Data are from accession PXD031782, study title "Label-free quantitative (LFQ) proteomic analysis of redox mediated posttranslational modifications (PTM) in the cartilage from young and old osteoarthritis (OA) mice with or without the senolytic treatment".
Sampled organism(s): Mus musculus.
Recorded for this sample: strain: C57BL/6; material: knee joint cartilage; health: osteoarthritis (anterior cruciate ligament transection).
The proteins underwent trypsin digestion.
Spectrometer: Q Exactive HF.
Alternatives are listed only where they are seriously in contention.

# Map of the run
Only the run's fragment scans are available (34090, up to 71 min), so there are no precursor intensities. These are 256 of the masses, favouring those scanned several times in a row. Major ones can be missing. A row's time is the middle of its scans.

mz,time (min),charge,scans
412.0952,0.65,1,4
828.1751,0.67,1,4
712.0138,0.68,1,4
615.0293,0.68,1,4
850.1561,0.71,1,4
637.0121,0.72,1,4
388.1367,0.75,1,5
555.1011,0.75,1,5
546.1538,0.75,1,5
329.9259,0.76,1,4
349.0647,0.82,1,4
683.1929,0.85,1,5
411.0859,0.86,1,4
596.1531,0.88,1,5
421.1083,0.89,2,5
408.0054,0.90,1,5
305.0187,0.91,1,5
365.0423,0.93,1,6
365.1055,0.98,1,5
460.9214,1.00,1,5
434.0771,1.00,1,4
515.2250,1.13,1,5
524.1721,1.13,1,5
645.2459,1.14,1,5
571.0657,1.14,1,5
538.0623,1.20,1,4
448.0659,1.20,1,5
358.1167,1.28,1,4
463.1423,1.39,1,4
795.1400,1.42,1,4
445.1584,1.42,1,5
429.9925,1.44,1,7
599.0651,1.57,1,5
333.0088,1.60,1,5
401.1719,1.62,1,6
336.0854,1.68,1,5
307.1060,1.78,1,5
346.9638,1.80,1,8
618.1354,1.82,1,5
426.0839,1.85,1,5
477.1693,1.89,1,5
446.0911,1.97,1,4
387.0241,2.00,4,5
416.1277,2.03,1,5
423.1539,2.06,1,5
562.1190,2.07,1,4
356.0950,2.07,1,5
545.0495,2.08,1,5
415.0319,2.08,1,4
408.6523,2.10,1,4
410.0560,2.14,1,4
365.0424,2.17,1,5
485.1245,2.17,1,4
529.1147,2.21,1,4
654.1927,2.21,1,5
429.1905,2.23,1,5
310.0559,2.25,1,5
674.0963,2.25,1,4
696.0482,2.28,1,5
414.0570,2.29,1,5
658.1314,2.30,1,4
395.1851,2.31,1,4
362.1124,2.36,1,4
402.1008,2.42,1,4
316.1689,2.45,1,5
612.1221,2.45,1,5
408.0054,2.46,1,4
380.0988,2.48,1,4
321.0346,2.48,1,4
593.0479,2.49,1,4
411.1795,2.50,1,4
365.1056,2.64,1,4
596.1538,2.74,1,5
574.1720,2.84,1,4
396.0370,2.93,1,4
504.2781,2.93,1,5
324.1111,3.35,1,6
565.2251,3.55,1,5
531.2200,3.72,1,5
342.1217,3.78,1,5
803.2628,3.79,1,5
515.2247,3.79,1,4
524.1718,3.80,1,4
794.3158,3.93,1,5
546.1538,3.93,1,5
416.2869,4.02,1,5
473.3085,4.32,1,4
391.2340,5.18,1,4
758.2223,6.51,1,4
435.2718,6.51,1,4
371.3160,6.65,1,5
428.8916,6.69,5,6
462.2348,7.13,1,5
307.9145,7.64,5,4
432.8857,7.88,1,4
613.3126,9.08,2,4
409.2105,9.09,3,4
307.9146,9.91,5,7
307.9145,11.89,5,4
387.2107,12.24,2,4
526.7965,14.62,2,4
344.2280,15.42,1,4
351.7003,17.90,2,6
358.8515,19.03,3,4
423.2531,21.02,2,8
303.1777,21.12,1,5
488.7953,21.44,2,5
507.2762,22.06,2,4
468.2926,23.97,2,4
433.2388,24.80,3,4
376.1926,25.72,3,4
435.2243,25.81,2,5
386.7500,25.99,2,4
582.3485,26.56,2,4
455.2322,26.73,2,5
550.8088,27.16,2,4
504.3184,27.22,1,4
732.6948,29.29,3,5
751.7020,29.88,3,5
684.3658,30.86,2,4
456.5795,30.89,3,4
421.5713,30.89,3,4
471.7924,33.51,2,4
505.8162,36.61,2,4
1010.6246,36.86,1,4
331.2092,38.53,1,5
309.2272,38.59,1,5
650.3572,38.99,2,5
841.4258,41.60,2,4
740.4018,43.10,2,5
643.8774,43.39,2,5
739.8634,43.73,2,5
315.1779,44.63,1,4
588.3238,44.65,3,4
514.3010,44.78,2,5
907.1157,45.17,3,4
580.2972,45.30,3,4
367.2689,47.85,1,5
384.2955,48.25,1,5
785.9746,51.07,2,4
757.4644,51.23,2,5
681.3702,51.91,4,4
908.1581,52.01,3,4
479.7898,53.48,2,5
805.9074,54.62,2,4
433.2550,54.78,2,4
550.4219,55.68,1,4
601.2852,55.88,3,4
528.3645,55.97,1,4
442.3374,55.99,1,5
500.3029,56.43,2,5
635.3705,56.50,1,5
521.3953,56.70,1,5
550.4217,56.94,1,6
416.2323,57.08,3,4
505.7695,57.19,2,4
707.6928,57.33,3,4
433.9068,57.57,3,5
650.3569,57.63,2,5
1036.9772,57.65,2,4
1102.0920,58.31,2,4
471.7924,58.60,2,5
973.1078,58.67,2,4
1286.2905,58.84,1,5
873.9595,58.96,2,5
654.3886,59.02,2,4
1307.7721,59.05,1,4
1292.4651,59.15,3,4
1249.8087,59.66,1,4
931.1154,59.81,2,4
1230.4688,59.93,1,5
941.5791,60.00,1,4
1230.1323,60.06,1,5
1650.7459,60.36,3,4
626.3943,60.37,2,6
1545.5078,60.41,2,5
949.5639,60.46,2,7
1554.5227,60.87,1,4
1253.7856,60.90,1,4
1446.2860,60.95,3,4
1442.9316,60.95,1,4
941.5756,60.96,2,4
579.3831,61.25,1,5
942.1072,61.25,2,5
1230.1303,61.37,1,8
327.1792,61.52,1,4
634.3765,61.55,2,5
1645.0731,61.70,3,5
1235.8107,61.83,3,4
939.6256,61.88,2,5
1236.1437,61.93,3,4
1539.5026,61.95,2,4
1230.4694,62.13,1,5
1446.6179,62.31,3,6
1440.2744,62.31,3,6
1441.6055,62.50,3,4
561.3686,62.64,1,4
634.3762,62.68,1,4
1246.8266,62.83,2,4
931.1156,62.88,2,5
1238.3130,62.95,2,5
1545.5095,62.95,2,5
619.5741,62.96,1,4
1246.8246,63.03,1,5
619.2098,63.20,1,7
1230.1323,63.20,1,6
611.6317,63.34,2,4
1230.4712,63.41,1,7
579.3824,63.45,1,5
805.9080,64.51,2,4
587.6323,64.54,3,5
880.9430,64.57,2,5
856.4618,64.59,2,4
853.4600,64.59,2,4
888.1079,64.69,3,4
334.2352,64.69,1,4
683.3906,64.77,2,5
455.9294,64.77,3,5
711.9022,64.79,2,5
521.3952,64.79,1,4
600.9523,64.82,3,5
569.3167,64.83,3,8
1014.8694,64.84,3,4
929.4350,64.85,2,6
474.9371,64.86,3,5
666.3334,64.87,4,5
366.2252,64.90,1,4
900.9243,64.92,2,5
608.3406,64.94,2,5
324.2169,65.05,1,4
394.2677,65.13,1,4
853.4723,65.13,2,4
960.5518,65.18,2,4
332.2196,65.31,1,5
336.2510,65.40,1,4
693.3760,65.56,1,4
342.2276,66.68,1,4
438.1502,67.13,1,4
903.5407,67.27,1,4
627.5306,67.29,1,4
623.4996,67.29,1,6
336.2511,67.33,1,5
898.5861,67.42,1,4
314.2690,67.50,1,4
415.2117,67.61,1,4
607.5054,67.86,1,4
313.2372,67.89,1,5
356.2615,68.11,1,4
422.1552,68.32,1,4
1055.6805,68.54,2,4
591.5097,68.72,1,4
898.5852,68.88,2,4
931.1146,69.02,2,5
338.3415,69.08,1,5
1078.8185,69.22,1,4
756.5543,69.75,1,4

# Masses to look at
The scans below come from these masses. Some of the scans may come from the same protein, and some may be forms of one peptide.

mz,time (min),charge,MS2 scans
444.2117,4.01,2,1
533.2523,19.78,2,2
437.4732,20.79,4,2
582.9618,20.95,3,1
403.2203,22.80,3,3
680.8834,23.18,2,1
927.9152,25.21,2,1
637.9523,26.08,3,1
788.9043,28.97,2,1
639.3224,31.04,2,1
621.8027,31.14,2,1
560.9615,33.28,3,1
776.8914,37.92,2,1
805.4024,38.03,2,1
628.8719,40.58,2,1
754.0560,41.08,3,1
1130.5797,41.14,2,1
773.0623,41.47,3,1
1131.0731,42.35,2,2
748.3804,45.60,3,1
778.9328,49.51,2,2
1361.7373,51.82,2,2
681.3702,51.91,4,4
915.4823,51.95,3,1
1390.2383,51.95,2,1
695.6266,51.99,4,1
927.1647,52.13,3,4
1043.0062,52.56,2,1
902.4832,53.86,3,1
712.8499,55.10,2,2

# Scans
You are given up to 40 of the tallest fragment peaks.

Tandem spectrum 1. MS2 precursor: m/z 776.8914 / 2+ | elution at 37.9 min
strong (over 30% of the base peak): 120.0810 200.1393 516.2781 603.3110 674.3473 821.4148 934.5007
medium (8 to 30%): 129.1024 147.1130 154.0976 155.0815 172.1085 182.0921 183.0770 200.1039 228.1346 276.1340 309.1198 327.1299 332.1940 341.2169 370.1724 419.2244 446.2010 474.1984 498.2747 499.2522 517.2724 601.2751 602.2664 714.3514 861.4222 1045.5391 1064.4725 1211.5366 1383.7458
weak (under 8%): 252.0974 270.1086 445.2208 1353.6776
Top hit: QASGFQLFASPSGQK - 0.99
Source protein: Lactotransferrin (Ltf, P08071)
Assigned peaks: 120.0810 = imm. F; 129.1024 = y_1-H2O+; 147.1130 = y_1+; 172.1085 = a_2+; 182.0921 = b_2-H2O+; 183.0770 = b_2-NH3+; 200.1039 = b_2+; 270.1086 = b_3-NH3+; 276.1340 = internal FQ; 327.1299 = b_4-NH3+; 332.1940 = y_3+; 370.1724 = internal PSGQ; 419.2244 = y_4+; 474.1984 = b_5-NH3+; 499.2522 = y_5-NH3+; 516.2781 = y_5+; 601.2751 = b_6-H2O+; 603.3110 = y_6+; 674.3473 = y_7+; 714.3514 = b_7-H2O+; 821.4148 = y_8+; 861.4222 = b_8-H2O+; 934.5007 = y_9+; 1045.5391 = y_10-NH3+; 1353.6776 = y_13+

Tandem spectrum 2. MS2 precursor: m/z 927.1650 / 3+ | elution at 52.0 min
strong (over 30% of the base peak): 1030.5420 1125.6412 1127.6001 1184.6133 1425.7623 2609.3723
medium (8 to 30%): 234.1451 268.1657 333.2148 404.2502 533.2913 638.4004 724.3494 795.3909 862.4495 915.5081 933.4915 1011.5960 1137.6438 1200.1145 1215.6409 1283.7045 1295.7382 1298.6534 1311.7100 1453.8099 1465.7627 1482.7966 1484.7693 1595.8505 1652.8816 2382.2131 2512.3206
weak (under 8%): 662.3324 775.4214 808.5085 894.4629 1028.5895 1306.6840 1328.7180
Top hit: (cam)-IPIGTLRPYLNWNGPPASLEEAVSK - 0.80; else other - 0.20
Source protein: Lactotransferrin (Ltf, P08071), if the peptide is right
Assigned peaks: 234.1451 = y_2+; 268.1657 = b_2+; 333.2148 = y_3+; 404.2502 = y_4+; 533.2913 = y_5+; 638.4004 = internal PIGTLR; 662.3324 = y_6+; 775.4214 = y_7+; 808.5085 = b_7+; 862.4495 = y_8+; 933.4915 = y_9+; 1030.5420 = y_10+; 1127.6001 = y_11+; 1184.6133 = y_12+; 1200.1145 = y_22++; 1215.6409 = b_22-NH3++; 1295.7382 = b_11+; 1298.6534 = y_13+; 1595.8505 = b_13+; 1652.8816 = b_14+; 2382.2131 = y_22-NH3+; 2512.3206 = y_23+; 2609.3723 = y_24+

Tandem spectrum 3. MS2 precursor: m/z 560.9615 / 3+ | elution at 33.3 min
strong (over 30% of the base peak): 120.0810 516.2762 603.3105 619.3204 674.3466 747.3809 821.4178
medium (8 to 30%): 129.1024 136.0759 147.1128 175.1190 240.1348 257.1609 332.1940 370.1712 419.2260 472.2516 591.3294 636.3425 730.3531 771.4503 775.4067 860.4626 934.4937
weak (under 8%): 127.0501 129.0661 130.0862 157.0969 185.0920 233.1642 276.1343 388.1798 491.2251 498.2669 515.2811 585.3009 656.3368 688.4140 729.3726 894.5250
Compared with scan 1, the neutral mass is about 128.09 Da heavier. Shared peaks include that scan's y_1+, y_3+, y_4+, y_5+, y_6+, y_7+, y_8+ and y_9+.
Top hit: KQASGFQLFASPSGQK - 0.99
Source protein: Lactotransferrin (Ltf, P08071)
Assigned peaks: 120.0810 = b_2-H2O++; 129.1024 = y_1-H2O+; 130.0862 = y_1-NH3+; 147.1128 = y_1+; 157.0969 = internal SP-CO; 185.0920 = internal SP; 240.1348 = b_2-NH3+; 257.1609 = b_2+; 276.1343 = internal FQ; 332.1940 = y_3+; 370.1712 = internal PSGQ; 419.2260 = y_4+; 472.2516 = b_5+; 498.2669 = y_5-H2O+; 516.2762 = y_5+; 585.3009 = y_6-H2O+; 591.3294 = a_6+; 603.3105 = y_6+; 619.3204 = b_6+; 656.3368 = y_7-H2O+; 674.3466 = y_7+; 729.3726 = b_7-H2O+; 730.3531 = b_7-NH3+; 747.3809 = b_7+; 821.4178 = y_8+; 860.4626 = b_8+; 934.4937 = y_9+

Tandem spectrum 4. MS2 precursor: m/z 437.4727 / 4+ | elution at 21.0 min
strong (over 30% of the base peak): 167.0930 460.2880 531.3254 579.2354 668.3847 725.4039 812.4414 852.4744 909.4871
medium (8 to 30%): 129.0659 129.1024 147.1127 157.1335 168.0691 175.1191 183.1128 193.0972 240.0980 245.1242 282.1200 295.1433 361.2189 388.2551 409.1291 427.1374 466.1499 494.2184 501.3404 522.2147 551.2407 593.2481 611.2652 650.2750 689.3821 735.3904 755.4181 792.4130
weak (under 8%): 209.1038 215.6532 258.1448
Top hit: EC(cam)HLAQVPSH(cam)AVVSR - 0.65; else other - 0.35
Source protein: Lactotransferrin (Ltf, P08071), if the peptide is right
Assigned peaks: 175.1191 = y_1+; 245.1242 = y_2-NH3+; 282.1200 = internal SH(cam); 361.2189 = y_3+; 409.1291 = b_3-H2O+; 427.1374 = b_3+; 460.2880 = y_4+; 522.2147 = b_4-H2O+; 531.3254 = y_5+; 593.2481 = b_5-H2O+; 611.2652 = b_5+; 725.4039 = y_6+; 812.4414 = y_7+; 909.4871 = y_8+

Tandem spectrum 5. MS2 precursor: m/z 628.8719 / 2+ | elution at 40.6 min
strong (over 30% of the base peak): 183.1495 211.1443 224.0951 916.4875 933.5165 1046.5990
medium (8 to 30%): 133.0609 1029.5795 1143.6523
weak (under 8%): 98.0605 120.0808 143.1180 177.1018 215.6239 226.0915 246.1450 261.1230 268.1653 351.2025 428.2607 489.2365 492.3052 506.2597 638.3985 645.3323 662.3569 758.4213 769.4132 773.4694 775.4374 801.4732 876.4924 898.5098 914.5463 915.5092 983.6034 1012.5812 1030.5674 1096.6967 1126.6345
Top hit: IPIGTLRPYLN - 0.99
Source protein: Lactotransferrin (Ltf, P08071)
Assigned peaks: 133.0609 = y_1+; 183.1495 = a_2+; 211.1443 = b_2+; 246.1450 = y_2+; 261.1230 = internal PY; 268.1653 = internal PIG; 428.2607 = internal GTLR; 489.2365 = y_4-NH3+; 506.2597 = y_4+; 638.3985 = internal PIGTLR; 645.3323 = y_5-NH3+; 662.3569 = y_5+; 758.4213 = y_6-NH3+; 876.4924 = y_7+; 915.5092 = y_8-H2O+; 916.4875 = y_8-NH3+; 933.5165 = y_8+; 1029.5795 = y_9-NH3+; 1046.5990 = y_9+; 1126.6345 = y_10-NH3+; 1143.6523 = y_10+

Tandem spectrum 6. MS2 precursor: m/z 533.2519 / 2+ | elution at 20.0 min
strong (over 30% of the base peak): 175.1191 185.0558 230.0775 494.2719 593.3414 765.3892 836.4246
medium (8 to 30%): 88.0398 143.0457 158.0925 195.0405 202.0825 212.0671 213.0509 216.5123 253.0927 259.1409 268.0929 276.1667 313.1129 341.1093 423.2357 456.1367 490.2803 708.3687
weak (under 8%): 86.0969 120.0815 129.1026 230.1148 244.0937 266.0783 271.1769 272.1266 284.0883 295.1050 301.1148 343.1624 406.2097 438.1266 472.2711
Top hit: DNAGDVAFTR - 0.99
Source protein: Lactotransferrin (Ltf, P08071)
Assigned peaks: 88.0398 = a_1+; 120.0815 = imm. F; 158.0925 = y_1-NH3+; 175.1191 = y_1+; 202.0825 = a_2+; 212.0671 = b_2-H2O+; 213.0509 = b_2-NH3+; 230.0775 = b_2+; 244.0937 = internal AGD; 259.1409 = y_2-NH3+; 272.1266 = internal GDV; 276.1667 = y_2+; 284.0883 = b_3-NH3+; 301.1148 = b_3+; 341.1093 = b_4-NH3+; 343.1624 = internal AGDV; 406.2097 = y_3-NH3+; 423.2357 = y_3+; 456.1367 = b_5-NH3+; 494.2719 = y_4+; 593.3414 = y_5+; 708.3687 = y_6+; 765.3892 = y_7+; 836.4246 = y_8+

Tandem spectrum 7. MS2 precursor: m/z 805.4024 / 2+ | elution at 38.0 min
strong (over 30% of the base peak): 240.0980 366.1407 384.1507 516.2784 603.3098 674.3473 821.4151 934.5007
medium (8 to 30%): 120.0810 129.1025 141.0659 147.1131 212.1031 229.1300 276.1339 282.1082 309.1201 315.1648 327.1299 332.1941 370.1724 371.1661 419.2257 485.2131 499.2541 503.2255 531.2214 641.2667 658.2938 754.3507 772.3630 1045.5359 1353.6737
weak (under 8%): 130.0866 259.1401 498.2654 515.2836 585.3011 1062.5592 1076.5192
Top hit: no reliable match

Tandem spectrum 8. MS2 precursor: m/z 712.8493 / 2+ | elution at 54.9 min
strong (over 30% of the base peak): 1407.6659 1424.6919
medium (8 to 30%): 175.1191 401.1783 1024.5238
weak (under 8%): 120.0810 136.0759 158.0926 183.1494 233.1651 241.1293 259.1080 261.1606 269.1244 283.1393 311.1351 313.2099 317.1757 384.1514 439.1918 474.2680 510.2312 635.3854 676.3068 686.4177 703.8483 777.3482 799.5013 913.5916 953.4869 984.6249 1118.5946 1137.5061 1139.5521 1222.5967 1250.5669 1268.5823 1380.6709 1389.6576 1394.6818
Top hit: REDAGFTWSSLR - 0.99
Source protein: Lactotransferrin (Ltf, P08071)
Assigned peaks: 120.0810 = imm. F; 158.0926 = y_1-NH3+; 175.1191 = y_1+; 269.1244 = b_2-NH3+; 384.1514 = b_3-NH3+; 401.1783 = b_3+; 676.3068 = b_6+; 703.8483 = parent-H2O++; 777.3482 = b_7+; 953.4869 = y_8+; 1024.5238 = y_9+; 1137.5061 = b_10+; 1139.5521 = y_10+; 1268.5823 = y_11+; 1424.6919 = parent+

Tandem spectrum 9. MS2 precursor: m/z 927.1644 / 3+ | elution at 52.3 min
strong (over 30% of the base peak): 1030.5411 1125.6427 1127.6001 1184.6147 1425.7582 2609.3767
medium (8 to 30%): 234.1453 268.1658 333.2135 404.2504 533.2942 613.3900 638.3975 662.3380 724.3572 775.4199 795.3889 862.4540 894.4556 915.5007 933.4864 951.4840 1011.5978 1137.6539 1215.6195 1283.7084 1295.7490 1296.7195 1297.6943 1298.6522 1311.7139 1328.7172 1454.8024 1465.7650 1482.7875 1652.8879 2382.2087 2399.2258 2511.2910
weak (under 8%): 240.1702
Top hit: (cam)-IPIGTLRPYLNWNGPPASLEEAVSK - 0.80; else other - 0.20
Source protein: Lactotransferrin (Ltf, P08071), if the peptide is right
Assigned peaks: 234.1453 = y_2+; 240.1702 = a_2+; 268.1658 = b_2+; 333.2135 = y_3+; 404.2504 = y_4+; 533.2942 = y_5+; 638.3975 = internal PIGTLR; 662.3380 = y_6+; 775.4199 = y_7+; 862.4540 = y_8+; 933.4864 = y_9+; 1030.5411 = y_10+; 1127.6001 = y_11+; 1184.6147 = y_12+; 1215.6195 = b_22-NH3++; 1295.7490 = b_11+; 1298.6522 = y_13+; 1652.8879 = b_14+; 2382.2087 = y_22-NH3+; 2399.2258 = y_22+; 2609.3767 = y_24+

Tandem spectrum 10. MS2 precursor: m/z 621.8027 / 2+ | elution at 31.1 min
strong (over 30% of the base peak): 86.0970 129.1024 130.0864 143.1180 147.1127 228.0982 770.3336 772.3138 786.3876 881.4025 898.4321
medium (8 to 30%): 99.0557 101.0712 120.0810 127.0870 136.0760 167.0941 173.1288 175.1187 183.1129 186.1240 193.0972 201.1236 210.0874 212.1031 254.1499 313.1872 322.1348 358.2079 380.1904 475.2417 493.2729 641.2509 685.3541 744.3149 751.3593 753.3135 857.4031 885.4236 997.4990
Top hit: GSTVFEELPNK and a sodium ion in place of a proton (+21.982 Da), position not fixed by the fragments - 0.90
Source protein: Lactotransferrin (Ltf, P08071)
Assigned peaks: 86.0970 = imm. L/I; 120.0810 = imm. F; 129.1024 = y_1-H2O+; 130.0864 = y_1-NH3+; 147.1127 = y_1+; 228.0982 = b_3-H2O+; 358.2079 = y_3+; 744.3149 = a_7+; 751.3593 = y_6+; 772.3138 = b_7+; 881.4025 = y_7-NH3+; 898.4321 = y_7+; 997.4990 = y_8+

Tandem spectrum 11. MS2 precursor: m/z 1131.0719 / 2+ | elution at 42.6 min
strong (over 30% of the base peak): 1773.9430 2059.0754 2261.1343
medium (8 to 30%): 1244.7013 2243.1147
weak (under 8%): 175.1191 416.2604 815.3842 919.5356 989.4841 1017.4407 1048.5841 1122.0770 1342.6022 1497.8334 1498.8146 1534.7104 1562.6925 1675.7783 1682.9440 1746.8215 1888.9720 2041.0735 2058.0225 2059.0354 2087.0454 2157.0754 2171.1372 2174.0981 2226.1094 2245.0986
Top hit: SN(deam)GLDC(cam)VNRPVEGYLAVAAVR - 0.98
Source protein: Lactotransferrin (Ltf, P08071)
Assigned peaks: 175.1191 = y_1+; 416.2604 = y_4+; 919.5356 = y_9+; 1017.4407 = b_9+; 1048.5841 = y_10+; 1122.0770 = parent-H2O++; 1244.7013 = y_12+; 1342.6022 = b_12+; 1562.6925 = b_14+; 1675.7783 = b_15+; 1746.8215 = b_16+; 1773.9430 = y_16+; 1888.9720 = y_17+; 2041.0735 = y_19-H2O+; 2059.0754 = y_19+; 2157.0754 = y_20-NH3+; 2174.0981 = y_20+; 2261.1343 = parent+

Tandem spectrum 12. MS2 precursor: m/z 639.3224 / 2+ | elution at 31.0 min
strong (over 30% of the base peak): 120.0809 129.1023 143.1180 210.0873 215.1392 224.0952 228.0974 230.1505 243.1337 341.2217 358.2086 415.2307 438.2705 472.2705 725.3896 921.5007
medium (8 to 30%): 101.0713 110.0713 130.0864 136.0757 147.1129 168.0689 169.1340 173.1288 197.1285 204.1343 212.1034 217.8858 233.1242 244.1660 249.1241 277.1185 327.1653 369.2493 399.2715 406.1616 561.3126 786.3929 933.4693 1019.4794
Top hit: GSTVFE(cam)ELPNK - 0.20; else GSTVFEE(cam)LPNK - 0.20; else other - 0.60
Source protein: Lactotransferrin (Ltf, P08071), if the peptide is right
Assigned peaks, assuming the first: 120.0809 = imm. F; 129.1023 = y_1-H2O+; 130.0864 = y_1-NH3+; 147.1129 = y_1+; 228.0974 = b_3-H2O+; 327.1653 = b_4-H2O+; 358.2086 = y_3+; 786.3929 = y_6+; 933.4693 = y_7+

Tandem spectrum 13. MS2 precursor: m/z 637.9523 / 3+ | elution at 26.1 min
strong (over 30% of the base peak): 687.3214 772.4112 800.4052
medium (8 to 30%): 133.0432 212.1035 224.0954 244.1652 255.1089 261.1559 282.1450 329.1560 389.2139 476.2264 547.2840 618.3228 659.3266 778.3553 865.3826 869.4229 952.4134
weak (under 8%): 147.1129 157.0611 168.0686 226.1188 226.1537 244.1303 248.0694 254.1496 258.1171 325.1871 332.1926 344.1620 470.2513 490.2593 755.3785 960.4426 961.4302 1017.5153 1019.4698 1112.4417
Top hit: (cam)-DRFPNLC(cam)SSC(cam)AGTGANK - 0.75; else other - 0.25
Source protein: Lactotransferrin (Ltf, P08071), if the peptide is right
Assigned peaks: 133.0432 = imm. C(cam); 147.1129 = y_1+; 212.1035 = internal PN; 244.1303 = y_2-NH3+; 248.0694 = internal C(cam)S; 261.1559 = y_2+; 325.1871 = internal PNL; 329.1560 = b_2+; 332.1926 = y_3+; 344.1620 = b_5++; 389.2139 = y_4+; 476.2264 = b_3+; 490.2593 = y_5+; 547.2840 = y_6+; 618.3228 = y_7+; 659.3266 = a_5+; 687.3214 = b_5+; 772.4112 = a_6+; 778.3553 = y_8+; 800.4052 = b_6+; 865.3826 = y_9+; 952.4134 = y_10+; 960.4426 = b_7+; 1112.4417 = y_11+

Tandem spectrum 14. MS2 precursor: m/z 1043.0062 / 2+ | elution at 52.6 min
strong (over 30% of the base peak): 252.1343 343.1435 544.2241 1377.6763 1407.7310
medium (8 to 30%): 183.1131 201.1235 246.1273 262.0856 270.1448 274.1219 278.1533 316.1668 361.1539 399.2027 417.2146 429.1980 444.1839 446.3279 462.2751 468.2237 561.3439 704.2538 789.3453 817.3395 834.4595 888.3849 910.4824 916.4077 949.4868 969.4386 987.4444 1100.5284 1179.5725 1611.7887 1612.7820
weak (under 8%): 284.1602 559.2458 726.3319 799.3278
Top hit: VTC(cam)ISFPTTEDC(cam)IVAIMK - 0.99
Source protein: Lactotransferrin (Ltf, P08071)
Assigned peaks: 183.1131 = b_2-H2O+; 201.1235 = b_2+; 246.1273 = internal C(cam)I-CO; 262.0856 = internal TC(cam); 274.1219 = internal C(cam)I; 278.1533 = y_2+; 316.1668 = internal AIM; 343.1435 = b_3-H2O+; 361.1539 = b_3+; 429.1980 = internal PTTE; 462.2751 = y_4+; 544.2241 = internal PTTED; 561.3439 = y_5+; 704.2538 = internal PTTEDC(cam); 834.4595 = y_7+; 949.4868 = y_8+; 1179.5725 = y_10+; 1377.6763 = y_12+; 1611.7887 = y_14+; 1612.7820 = y_14+ iso1

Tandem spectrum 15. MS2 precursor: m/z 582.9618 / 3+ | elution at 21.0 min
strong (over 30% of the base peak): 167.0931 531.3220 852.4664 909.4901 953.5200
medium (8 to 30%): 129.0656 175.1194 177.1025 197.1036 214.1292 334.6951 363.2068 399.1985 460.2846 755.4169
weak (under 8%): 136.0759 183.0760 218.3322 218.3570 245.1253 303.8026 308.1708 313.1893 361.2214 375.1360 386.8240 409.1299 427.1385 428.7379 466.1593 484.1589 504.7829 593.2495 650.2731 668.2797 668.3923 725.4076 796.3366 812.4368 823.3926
Top hit: (cam)-EC(cam)HLAQVPSHAVVSR - 0.55; else other - 0.45
Source protein: Lactotransferrin (Ltf, P08071), if the peptide is right
Assigned peaks: 175.1194 = y_1+; 245.1253 = y_2-NH3+; 308.1708 = internal HAV; 334.6951 = y_6++; 361.2214 = y_3+; 460.2846 = y_4+; 484.1589 = b_3+; 531.3220 = y_5+; 650.2731 = b_5-H2O+; 668.2797 = b_5+; 668.3923 = y_6+; 755.4169 = y_7+; 796.3366 = b_6+; 852.4664 = y_8+

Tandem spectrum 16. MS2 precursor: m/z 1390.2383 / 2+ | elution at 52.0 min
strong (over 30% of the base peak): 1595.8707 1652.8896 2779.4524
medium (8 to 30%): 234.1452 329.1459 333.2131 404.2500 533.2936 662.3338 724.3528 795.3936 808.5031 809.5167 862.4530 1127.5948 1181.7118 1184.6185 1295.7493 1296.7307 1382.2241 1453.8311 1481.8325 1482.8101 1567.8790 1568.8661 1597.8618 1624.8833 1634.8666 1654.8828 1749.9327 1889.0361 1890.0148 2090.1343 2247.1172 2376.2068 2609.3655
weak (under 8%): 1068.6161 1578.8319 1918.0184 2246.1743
Top hit: (cam)-IPIGTLRPYLNWNGPPASLEEAVSK - 0.80; else other - 0.20
Source protein: Lactotransferrin (Ltf, P08071), if the peptide is right
Assigned peaks: 234.1452 = y_2+; 333.2131 = y_3+; 404.2500 = y_4+; 533.2936 = y_5+; 662.3338 = y_6+; 808.5031 = b_7+; 862.4530 = y_8+; 1068.6161 = b_9+; 1127.5948 = y_11+; 1181.7118 = b_10+; 1184.6185 = y_12+; 1295.7493 = b_11+; 1453.8311 = a_12+; 1481.8325 = b_12+; 1567.8790 = a_13+; 1578.8319 = b_13-NH3+; 1595.8707 = b_13+; 1634.8666 = b_14-H2O+; 1652.8896 = b_14+; 1749.9327 = b_15+; 1918.0184 = b_17+; 2376.2068 = b_21+; 2609.3655 = y_24+

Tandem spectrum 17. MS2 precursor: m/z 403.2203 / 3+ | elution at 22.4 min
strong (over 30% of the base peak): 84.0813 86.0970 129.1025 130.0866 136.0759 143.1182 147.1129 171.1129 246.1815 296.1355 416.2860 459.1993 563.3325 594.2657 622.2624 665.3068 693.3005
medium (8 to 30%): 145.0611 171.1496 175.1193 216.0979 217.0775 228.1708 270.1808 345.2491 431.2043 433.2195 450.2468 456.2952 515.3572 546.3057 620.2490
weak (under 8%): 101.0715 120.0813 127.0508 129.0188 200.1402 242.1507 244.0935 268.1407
Top hit: (cam)-THYYAVAVVK - 0.55; else TH(cam)YYAVAVVK - 0.20; else other - 0.25
Source protein: Lactotransferrin (Ltf, P08071), if the peptide is right
Assigned peaks, assuming the first: 84.0813 = imm. K-NH3; 129.1025 = y_1-H2O+; 130.0866 = y_1-NH3+; 136.0759 = imm. Y; 143.1182 = internal AV-CO; 147.1129 = y_1+; 171.1129 = internal AV; 228.1708 = y_2-H2O+; 242.1507 = internal AVA; 246.1815 = y_2+; 268.1407 = a_2+; 270.1808 = internal VAV; 296.1355 = b_2+; 345.2491 = y_3+; 416.2860 = y_4+; 431.2043 = a_3+; 459.1993 = b_3+; 515.3572 = y_5+; 594.2657 = a_4+; 622.2624 = b_4+; 665.3068 = a_5+; 693.3005 = b_5+

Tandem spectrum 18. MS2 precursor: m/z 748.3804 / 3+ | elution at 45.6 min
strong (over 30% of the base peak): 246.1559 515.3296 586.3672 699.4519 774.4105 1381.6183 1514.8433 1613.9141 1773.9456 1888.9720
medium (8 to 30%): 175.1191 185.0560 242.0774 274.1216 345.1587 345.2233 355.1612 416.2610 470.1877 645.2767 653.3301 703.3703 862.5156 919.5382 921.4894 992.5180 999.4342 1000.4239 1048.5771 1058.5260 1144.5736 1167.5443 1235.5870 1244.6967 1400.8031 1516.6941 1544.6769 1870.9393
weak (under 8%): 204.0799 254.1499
Against scan 11, this peptide measures about 18.01 Da lighter. Recurring here: scan 11's y_1+, y_4+, y_9+, y_10+, y_12+, y_16+ and y_17+. Moved by the same mass: that scan's b_9+ to 999.4342, b_14+ to 1544.6769.
Top hit: SN(-nh3)GLDC(cam)VNRPVEGYLAVAAVR - 0.70; else other - 0.30
Source protein: Lactotransferrin (Ltf, P08071), if the peptide is right
Assigned peaks: 175.1191 = y_1+; 185.0560 = b_2+; 242.0774 = b_3+; 345.2233 = y_3+; 355.1612 = b_4+; 416.2610 = y_4+; 470.1877 = b_5+; 515.3296 = y_5+; 586.3672 = y_6+; 699.4519 = y_7+; 862.5156 = y_8+; 919.5382 = y_9+; 992.5180 = y_18-H2O++; 999.4342 = b_9+; 1048.5771 = y_10+; 1244.6967 = y_12+; 1381.6183 = b_13+; 1400.8031 = y_13+; 1514.8433 = y_14+; 1516.6941 = a_14+; 1544.6769 = b_14+; 1613.9141 = y_15+; 1773.9456 = y_16+; 1888.9720 = y_17+

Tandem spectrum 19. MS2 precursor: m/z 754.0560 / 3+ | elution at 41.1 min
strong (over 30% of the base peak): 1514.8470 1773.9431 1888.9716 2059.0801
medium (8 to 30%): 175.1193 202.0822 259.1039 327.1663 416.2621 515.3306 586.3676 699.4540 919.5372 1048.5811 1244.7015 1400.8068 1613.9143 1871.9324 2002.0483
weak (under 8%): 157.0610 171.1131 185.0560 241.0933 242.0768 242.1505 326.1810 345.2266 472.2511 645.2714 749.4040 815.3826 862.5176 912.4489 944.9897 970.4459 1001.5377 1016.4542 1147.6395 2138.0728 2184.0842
Relative to scan 11, the neutral mass is about 0.98 Da lighter. The peaks in common include scan 11's y_1+, y_4+, y_9+, y_10+, y_12+, y_16+, y_17+ and y_19+. Shifted by that mass: that scan's b_9+ to 1016.4542.
Top hit: SNGLDC(cam)VNRPVEGYLAVAAVR - 0.99
Source protein: Lactotransferrin (Ltf, P08071)
Assigned peaks: 171.1131 = internal GL; 175.1193 = y_1+; 185.0560 = b_2-NH3+; 202.0822 = b_2+; 241.0933 = b_3-H2O+; 242.0768 = b_3-NH3+; 242.1505 = internal AVA; 259.1039 = b_3+; 345.2266 = y_3+; 416.2621 = y_4+; 515.3306 = y_5+; 586.3676 = y_6+; 699.4540 = y_7+; 862.5176 = y_8+; 919.5372 = y_9+; 944.9897 = y_17++; 1001.5377 = y_18++; 1016.4542 = b_9+; 1048.5811 = y_10+; 1147.6395 = y_11+; 1244.7015 = y_12+; 1400.8068 = y_13+; 1514.8470 = y_14+; 1613.9143 = y_15+; 1773.9431 = y_16+; 1871.9324 = y_17-NH3+; 1888.9716 = y_17+; 2002.0483 = y_18+; 2059.0801 = y_19+

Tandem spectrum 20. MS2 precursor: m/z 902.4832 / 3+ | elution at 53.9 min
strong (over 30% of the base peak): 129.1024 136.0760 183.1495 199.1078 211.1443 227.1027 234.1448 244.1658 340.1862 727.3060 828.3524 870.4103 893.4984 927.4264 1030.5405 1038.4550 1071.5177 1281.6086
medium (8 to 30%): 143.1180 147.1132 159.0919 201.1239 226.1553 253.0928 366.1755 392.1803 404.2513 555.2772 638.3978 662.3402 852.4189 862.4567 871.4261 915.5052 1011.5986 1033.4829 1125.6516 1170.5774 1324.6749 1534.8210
Top hit: IPIGTLRPYLNWN(-nh3)GPPASLEEAVSK - 0.20; else IPIGTLRPYLN(-nh3)WNGPPASLEEAVSK - 0.20; else other - 0.60
Source protein: Lactotransferrin (Ltf, P08071), if the peptide is right
Assigned peaks, assuming the first: 129.1024 = y_1-H2O+; 136.0760 = imm. Y; 147.1132 = y_1+; 159.0919 = imm. W; 183.1495 = a_2+; 211.1443 = b_2+; 234.1448 = y_2+; 404.2513 = y_4+; 638.3978 = internal PIGTLR; 662.3402 = y_6+; 862.4567 = y_8+; 1011.5986 = b_9+; 1030.5405 = y_10+

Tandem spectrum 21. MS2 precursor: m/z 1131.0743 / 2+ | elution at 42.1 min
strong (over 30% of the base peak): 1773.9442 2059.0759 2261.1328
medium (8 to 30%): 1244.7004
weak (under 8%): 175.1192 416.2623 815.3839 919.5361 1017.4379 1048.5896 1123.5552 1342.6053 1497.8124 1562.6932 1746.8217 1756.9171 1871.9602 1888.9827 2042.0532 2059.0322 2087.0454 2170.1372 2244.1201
Same precursor as scan 11 and at about the same time. The peaks in common include that scan's y_1+, y_4+, y_9+, y_10+, y_12+, y_16+, y_17+ and y_19+.
Top hit: SN(deam)GLDC(cam)VNRPVEGYLAVAAVR - 0.98
Source protein: Lactotransferrin (Ltf, P08071)
Assigned peaks: 175.1192 = y_1+; 416.2623 = y_4+; 919.5361 = y_9+; 1017.4379 = b_9+; 1048.5896 = y_10+; 1244.7004 = y_12+; 1342.6053 = b_12+; 1497.8124 = y_14-NH3+; 1562.6932 = b_14+; 1746.8217 = b_16+; 1756.9171 = y_16-NH3+; 1773.9442 = y_16+; 1871.9602 = y_17-NH3+; 1888.9827 = y_17+; 2042.0532 = y_19-NH3+; 2059.0759 = y_19+; 2261.1328 = parent+

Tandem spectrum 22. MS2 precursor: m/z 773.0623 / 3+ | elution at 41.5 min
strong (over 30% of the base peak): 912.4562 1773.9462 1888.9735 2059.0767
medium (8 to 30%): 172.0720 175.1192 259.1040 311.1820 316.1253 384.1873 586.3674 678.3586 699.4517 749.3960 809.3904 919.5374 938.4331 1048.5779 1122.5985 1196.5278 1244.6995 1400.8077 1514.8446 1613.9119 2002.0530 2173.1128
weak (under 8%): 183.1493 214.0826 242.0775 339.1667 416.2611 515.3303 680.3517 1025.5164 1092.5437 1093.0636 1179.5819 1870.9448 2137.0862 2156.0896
Against scan 19, this peptide measures about 57.02 Da heavier. Shared peaks include scan 19's y_12+, y_13+, y_14+, y_15+, y_16+, y_17+, y_18+ and y_19+. Moved by the same mass: scan 19's b_2+ to 259.1040, b_3+ to 316.1253.
Top hit: (cam)-SNGLDC(cam)VNRPVEGYLAVAAVR - 0.85; else other - 0.15
Source protein: Lactotransferrin (Ltf, P08071)
Assigned peaks: 172.0720 = internal NG; 175.1192 = y_1+; 242.0775 = b_2-NH3+; 259.1040 = b_2+; 316.1253 = b_3+; 416.2611 = y_4+; 515.3303 = y_5+; 586.3674 = y_6+; 699.4517 = y_7+; 919.5374 = y_9+; 1048.5779 = y_10+; 1244.6995 = y_12+; 1400.8077 = y_13+; 1514.8446 = y_14+; 1613.9119 = y_15+; 1773.9462 = y_16+; 1870.9448 = y_17-H2O+; 1888.9735 = y_17+; 2002.0530 = y_18+; 2059.0767 = y_19+; 2156.0896 = y_20-NH3+; 2173.1128 = y_20+

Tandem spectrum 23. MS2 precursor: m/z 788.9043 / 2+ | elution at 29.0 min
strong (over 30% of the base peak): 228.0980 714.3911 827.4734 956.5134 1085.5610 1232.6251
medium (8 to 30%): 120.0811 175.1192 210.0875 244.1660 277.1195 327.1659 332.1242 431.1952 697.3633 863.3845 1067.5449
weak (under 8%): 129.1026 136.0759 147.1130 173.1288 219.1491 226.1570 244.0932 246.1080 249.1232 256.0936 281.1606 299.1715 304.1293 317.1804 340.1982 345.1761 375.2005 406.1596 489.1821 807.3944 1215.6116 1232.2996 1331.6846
Relative to scan 10, the neutral mass is about 334.20 Da heavier. Shifted by that mass: scan 10's y_6+ to 1085.5610 (y_9+ here), y_7+ to 1232.6251 (y_10+ here), y_8+ to 1331.6846 (y_11+ here).
Top hit: GSTVFEELPNKAER - 0.99
Source protein: Lactotransferrin (Ltf, P08071)
Assigned peaks: 120.0811 = imm. F; 175.1192 = y_1+; 228.0980 = b_3-H2O+; 246.1080 = b_3+; 249.1232 = internal FE-CO; 277.1195 = internal FE; 317.1804 = a_4+; 327.1659 = b_4-H2O+; 340.1982 = internal PNK; 345.1761 = b_4+; 375.2005 = y_3+; 406.1596 = internal FEE; 697.3633 = y_6-NH3+; 714.3911 = y_6+; 827.4734 = y_7+; 956.5134 = y_8+; 1067.5449 = y_9-H2O+; 1085.5610 = y_9+; 1215.6116 = y_10-NH3+; 1232.6251 = y_10+; 1331.6846 = y_11+

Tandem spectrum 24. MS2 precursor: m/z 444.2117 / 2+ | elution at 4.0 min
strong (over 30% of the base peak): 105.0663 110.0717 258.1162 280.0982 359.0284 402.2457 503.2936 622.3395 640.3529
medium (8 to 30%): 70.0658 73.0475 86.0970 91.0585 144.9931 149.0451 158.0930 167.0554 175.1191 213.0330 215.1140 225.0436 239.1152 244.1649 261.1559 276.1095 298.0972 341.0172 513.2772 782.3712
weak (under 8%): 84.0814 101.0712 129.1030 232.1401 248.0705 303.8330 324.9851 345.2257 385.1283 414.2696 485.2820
Top hit: SC(cam)HTGIGR - 0.50; else SC(cam)HTGLGR - 0.50
Source protein: Lactotransferrin (Ltf, P08071) (or a close relative)
Assigned peaks, assuming the first: 86.0970 = imm. L/I; 110.0717 = imm. H; 158.0930 = y_1-NH3+; 175.1191 = y_1+; 215.1140 = y_2-NH3+; 232.1401 = y_2+; 239.1152 = internal HT; 248.0705 = b_2+; 298.0972 = internal C(cam)H; 345.2257 = y_3+; 385.1283 = b_3+; 402.2457 = y_4+; 485.2820 = y_5-H2O+; 503.2936 = y_5+; 622.3395 = y_6-H2O+; 640.3529 = y_6+; 782.3712 = y_7-H2O+

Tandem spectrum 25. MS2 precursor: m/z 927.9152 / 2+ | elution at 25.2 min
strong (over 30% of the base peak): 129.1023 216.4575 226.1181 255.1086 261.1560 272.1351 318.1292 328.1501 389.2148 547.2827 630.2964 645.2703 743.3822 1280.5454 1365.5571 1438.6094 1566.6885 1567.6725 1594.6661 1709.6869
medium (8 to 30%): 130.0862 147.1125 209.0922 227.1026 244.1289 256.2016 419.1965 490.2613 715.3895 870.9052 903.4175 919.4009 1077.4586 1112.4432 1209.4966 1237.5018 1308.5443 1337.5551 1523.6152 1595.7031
Top hit: DRFPNLC(cam)SSC(cam)AGTGANK - 0.99
Source protein: Lactotransferrin (Ltf, P08071)
Assigned peaks: 129.1023 = y_1-H2O+; 130.0862 = y_1-NH3+; 147.1125 = y_1+; 244.1289 = y_2-NH3+; 255.1086 = b_2-NH3+; 261.1560 = y_2+; 272.1351 = b_2+; 389.2148 = y_4+; 419.1965 = b_3+; 490.2613 = y_5+; 547.2827 = y_6+; 630.2964 = b_5+; 715.3895 = a_6+; 743.3822 = b_6+; 903.4175 = b_7+; 919.4009 = parent-NH3++; 1077.4586 = b_9+; 1112.4432 = y_11+; 1237.5018 = b_10+; 1280.5454 = a_11+; 1308.5443 = b_11+; 1365.5571 = b_12+; 1523.6152 = b_14+; 1566.6885 = y_15-NH3+; 1594.6661 = b_15+

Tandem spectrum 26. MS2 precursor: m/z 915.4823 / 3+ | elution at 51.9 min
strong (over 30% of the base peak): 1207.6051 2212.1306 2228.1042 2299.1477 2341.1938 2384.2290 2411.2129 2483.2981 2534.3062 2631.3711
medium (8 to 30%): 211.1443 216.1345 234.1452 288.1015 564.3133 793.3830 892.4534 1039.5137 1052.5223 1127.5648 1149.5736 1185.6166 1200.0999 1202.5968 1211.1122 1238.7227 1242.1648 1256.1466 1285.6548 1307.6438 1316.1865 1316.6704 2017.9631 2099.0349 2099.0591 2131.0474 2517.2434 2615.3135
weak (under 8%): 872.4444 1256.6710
Top hit: IPIGTLRPYLNWNGPPASLEEAVSK with a sodium ion in place of a proton (+21.982 Da) (unlocalised) - 0.40; else other - 0.60
Source protein: Lactotransferrin (Ltf, P08071), if the peptide is right
Assigned peaks: 211.1443 = b_2+; 216.1345 = y_2-H2O+; 234.1452 = y_2+; 1052.5223 = y_10+; 1149.5736 = y_11+; 1202.5968 = y_22-NH3++; 1211.1122 = y_22++; 1238.7227 = b_11+; 1256.1466 = b_23++; 1316.1865 = y_24++; 2212.1306 = b_20+; 2341.1938 = b_21+; 2517.2434 = y_23-NH3+; 2534.3062 = y_23+; 2631.3711 = y_24+

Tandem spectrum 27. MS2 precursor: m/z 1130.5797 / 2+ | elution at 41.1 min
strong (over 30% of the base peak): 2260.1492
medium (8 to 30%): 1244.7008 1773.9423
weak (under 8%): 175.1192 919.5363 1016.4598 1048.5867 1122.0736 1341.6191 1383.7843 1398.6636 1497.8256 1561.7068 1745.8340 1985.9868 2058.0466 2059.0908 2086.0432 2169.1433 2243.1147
Same neutral mass as scan 19, at another charge and at about the same time. Shared peaks include scan 19's b_9+, y_1+, y_9+, y_10+, y_12+, y_16+ and y_19+.
Top hit: SNGLDC(cam)VNRPVEGYLAVAAVR - 0.90
Source protein: Lactotransferrin (Ltf, P08071)
Assigned peaks: 175.1192 = y_1+; 919.5363 = y_9+; 1016.4598 = b_9+; 1048.5867 = y_10+; 1122.0736 = parent-NH3++; 1244.7008 = y_12+; 1341.6191 = b_12+; 1383.7843 = y_13-NH3+; 1497.8256 = y_14-NH3+; 1561.7068 = b_14+; 1745.8340 = b_16+; 1773.9423 = y_16+; 2058.0466 = a_20+; 2059.0908 = y_19+; 2086.0432 = b_20+; 2260.1492 = parent+

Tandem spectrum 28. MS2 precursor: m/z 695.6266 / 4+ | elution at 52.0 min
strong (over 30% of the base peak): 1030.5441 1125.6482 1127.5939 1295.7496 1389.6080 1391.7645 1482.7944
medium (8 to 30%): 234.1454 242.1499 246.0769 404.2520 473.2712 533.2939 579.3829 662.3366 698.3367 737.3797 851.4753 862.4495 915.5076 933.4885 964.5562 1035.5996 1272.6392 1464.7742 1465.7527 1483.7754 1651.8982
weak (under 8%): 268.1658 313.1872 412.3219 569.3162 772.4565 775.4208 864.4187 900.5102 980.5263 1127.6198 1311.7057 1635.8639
Top hit: (cam)-IPIGTLRPYLNWNGPPASLEEAVSK - 0.35; else other - 0.65
Source protein: Lactotransferrin (Ltf, P08071), if the peptide is right
Assigned peaks: 234.1454 = y_2+; 268.1658 = b_2+; 404.2520 = y_4+; 533.2939 = y_5+; 662.3366 = y_6+; 775.4208 = y_7+; 862.4495 = y_8+; 933.4885 = y_9+; 1030.5441 = y_10+; 1127.5939 = y_11+; 1295.7496 = b_11+; 1635.8639 = b_14-NH3+

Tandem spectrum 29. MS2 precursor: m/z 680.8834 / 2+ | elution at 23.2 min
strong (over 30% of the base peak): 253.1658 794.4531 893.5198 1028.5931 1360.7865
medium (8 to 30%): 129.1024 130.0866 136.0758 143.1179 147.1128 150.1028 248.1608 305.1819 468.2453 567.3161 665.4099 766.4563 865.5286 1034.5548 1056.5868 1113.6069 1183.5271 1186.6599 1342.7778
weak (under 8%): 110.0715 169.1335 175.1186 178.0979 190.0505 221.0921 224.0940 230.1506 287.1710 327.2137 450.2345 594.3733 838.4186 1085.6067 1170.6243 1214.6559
Top hit: (cam)-LRPVAAEVYGTK - 0.70; else other - 0.30
Source protein: Lactotransferrin (Ltf, P08071), if the peptide is right
Assigned peaks: 129.1024 = y_1-H2O+; 130.0866 = y_1-NH3+; 136.0758 = imm. Y; 143.1179 = a_1+; 147.1128 = y_1+; 221.0921 = internal YG; 230.1506 = y_2-H2O+; 248.1608 = y_2+; 287.1710 = y_3-H2O+; 305.1819 = y_3+; 327.2137 = b_2+; 450.2345 = y_4-H2O+; 468.2453 = y_4+; 567.3161 = y_5+; 594.3733 = b_5+; 665.4099 = b_6+; 766.4563 = a_7+; 794.4531 = b_7+; 865.5286 = a_8+; 893.5198 = b_8+; 1028.5931 = a_9+; 1034.5548 = y_10+; 1056.5868 = b_9+; 1085.6067 = a_10+; 1113.6069 = b_10+; 1186.6599 = a_11+; 1214.6559 = b_11+

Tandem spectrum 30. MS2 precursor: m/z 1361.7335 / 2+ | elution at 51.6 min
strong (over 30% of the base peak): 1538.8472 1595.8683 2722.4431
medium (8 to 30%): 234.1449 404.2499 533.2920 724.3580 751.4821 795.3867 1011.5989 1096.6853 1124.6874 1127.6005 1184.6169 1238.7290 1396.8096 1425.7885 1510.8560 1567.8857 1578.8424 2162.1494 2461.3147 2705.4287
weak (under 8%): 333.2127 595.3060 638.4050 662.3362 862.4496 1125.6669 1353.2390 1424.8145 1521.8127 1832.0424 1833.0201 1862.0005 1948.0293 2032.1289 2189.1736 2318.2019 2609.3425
Top hit: IPIGTLRPYLNWNGPPASLEEAVSK - 0.99
Source protein: Lactotransferrin (Ltf, P08071)
Assigned peaks: 234.1449 = y_2+; 333.2127 = y_3+; 404.2499 = y_4+; 533.2920 = y_5+; 595.3060 = internal PPASLE; 662.3362 = y_6+; 751.4821 = b_7+; 862.4496 = y_8+; 1011.5989 = b_9+; 1096.6853 = a_10+; 1124.6874 = b_10+; 1127.6005 = y_11+; 1184.6169 = y_12+; 1238.7290 = b_11+; 1396.8096 = a_12+; 1424.8145 = b_12+; 1510.8560 = a_13+; 1521.8127 = b_13-NH3+; 1538.8472 = b_13+; 1578.8424 = b_14-NH3+; 1595.8683 = b_14+; 1948.0293 = b_18+; 2722.4431 = parent+

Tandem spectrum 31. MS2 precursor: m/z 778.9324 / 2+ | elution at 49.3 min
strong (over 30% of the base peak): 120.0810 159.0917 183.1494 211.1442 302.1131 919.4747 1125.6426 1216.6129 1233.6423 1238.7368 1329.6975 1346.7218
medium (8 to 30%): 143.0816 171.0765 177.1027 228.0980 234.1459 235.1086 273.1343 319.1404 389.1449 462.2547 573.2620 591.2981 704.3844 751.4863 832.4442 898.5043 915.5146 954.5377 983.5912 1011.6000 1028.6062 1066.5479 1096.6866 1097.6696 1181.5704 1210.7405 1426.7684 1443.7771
Compared with scan 5, this peptide measures about 300.12 Da heavier. Recurring here: scan 5's b_2+. Shifted by that mass: scan 5's y_8+ to 1233.6423 (y_10+ here), y_9+ to 1346.7218 (y_11+ here), y_10+ to 1443.7771 (y_12+ here).
Top hit: IPIGTLRPYLNWN - 0.95
Source protein: Lactotransferrin (Ltf, P08071)
Assigned peaks: 159.0917 = imm. W; 183.1494 = a_2+; 211.1442 = b_2+; 302.1131 = y_2-NH3+; 319.1404 = y_2+; 751.4863 = b_7+; 1011.6000 = b_9+; 1210.7405 = a_11+; 1216.6129 = y_10-NH3+; 1233.6423 = y_10+; 1238.7368 = b_11+; 1329.6975 = y_11-NH3+; 1346.7218 = y_11+; 1443.7771 = y_12+

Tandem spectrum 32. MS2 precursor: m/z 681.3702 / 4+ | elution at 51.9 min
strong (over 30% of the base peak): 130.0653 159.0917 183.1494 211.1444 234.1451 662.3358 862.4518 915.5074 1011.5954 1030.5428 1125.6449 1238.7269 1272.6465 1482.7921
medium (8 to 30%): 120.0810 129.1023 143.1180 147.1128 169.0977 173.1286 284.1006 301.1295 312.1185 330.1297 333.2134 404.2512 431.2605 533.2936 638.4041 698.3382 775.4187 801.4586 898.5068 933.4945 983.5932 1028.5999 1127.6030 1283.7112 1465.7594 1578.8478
The same neutral mass as scan 30, at another charge and at about the same time. Recurring here: scan 30's b_11+, y_2+, y_3+, y_4+, y_5+, y_6+, y_8+ and y_11+.
Top hit: IPIGTLRPYLNWNGPPASLEEAVSK - 0.98
Source protein: Lactotransferrin (Ltf, P08071)
Assigned peaks: 129.1023 = y_1-H2O+; 147.1128 = y_1+; 159.0917 = imm. W; 169.0977 = internal PA; 183.1494 = a_2+; 211.1444 = b_2+; 234.1451 = y_2+; 301.1295 = internal NW; 312.1185 = internal EEA-H2O; 330.1297 = internal EEA; 333.2134 = y_3+; 404.2512 = y_4+; 533.2936 = y_5+; 662.3358 = y_6+; 775.4187 = y_7+; 862.4518 = y_8+; 933.4945 = y_9+; 1011.5954 = b_9+; 1030.5428 = y_10+; 1127.6030 = y_11+; 1238.7269 = b_11+; 1578.8478 = b_14-NH3+

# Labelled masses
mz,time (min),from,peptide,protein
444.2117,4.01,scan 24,SC(cam)HTGIGR (I or L uncertain),Ltf (or a close relative)
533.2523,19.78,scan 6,DNAGDVAFTR,Ltf
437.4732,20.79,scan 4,EC(cam)HLAQVPSH(cam)AVVSR (uncertain),"Ltf, if the peptide is right"
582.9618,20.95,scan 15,(cam)-EC(cam)HLAQVPSHAVVSR (uncertain),"Ltf, if the peptide is right"
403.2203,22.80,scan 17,(cam)-THYYAVAVVK (uncertain),"Ltf, if the peptide is right"
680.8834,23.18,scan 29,(cam)-LRPVAAEVYGTK (uncertain),"Ltf, if the peptide is right"
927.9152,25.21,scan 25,DRFPNLC(cam)SSC(cam)AGTGANK,Ltf
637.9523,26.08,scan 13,(cam)-DRFPNLC(cam)SSC(cam)AGTGANK (uncertain),"Ltf, if the peptide is right"
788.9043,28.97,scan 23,GSTVFEELPNKAER,Ltf
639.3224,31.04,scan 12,GSTVFE(cam)ELPNK (only a guess),"Ltf, if the peptide is right"
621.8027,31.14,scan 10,"GSTVFEELPNK plus a sodium ion in place of a proton (+21.982 Da), site not determined",Ltf
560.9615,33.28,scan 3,KQASGFQLFASPSGQK,Ltf
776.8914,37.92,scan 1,QASGFQLFASPSGQK,Ltf
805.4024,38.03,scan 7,unassigned,-
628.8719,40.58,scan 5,IPIGTLRPYLN,Ltf
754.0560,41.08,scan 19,SNGLDC(cam)VNRPVEGYLAVAAVR,Ltf
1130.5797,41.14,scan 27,SNGLDC(cam)VNRPVEGYLAVAAVR,Ltf
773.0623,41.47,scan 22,(cam)-SNGLDC(cam)VNRPVEGYLAVAAVR,Ltf
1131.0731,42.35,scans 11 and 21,SN(deam)GLDC(cam)VNRPVEGYLAVAAVR,Ltf
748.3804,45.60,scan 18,SN(-nh3)GLDC(cam)VNRPVEGYLAVAAVR (uncertain),"Ltf, if the peptide is right"
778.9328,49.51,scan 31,IPIGTLRPYLNWN,Ltf
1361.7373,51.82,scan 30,IPIGTLRPYLNWNGPPASLEEAVSK,Ltf
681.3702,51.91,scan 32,IPIGTLRPYLNWNGPPASLEEAVSK,Ltf
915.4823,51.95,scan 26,"IPIGTLRPYLNWNGPPASLEEAVSK and a sodium ion in place of a proton (+21.982 Da), position not fixed by the fragments (only a guess)","Ltf, if the peptide is right"
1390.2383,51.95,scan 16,(cam)-IPIGTLRPYLNWNGPPASLEEAVSK (uncertain),"Ltf, if the peptide is right"
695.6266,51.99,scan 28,(cam)-IPIGTLRPYLNWNGPPASLEEAVSK (only a guess),"Ltf, if the peptide is right"
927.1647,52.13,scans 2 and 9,(cam)-IPIGTLRPYLNWNGPPASLEEAVSK (uncertain),"Ltf, if the peptide is right"
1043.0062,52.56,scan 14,VTC(cam)ISFPTTEDC(cam)IVAIMK,Ltf
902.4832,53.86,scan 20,IPIGTLRPYLNWN(-nh3)GPPASLEEAVSK (only a guess),"Ltf, if the peptide is right"
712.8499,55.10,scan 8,REDAGFTWSSLR,Ltf

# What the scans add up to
- Scans 1, 3, 5, 6, 8, 10, 11, 14, 19, 21, 22, 23, 24, 25, 27, 30, 31 and 32: 13 peptides of Lactotransferrin (Ltf, P08071). These scans cover residues 132-139, 145-169, 182-198, 219-242, 299-314, 387-404 and 438-470 of its 707 residues. 1 of the peptides could also come from a close relative. Scans 2, 4, 9, 12, 13, 15, 16, 17, 18, 20, 26, 28 and 29 may belong here too.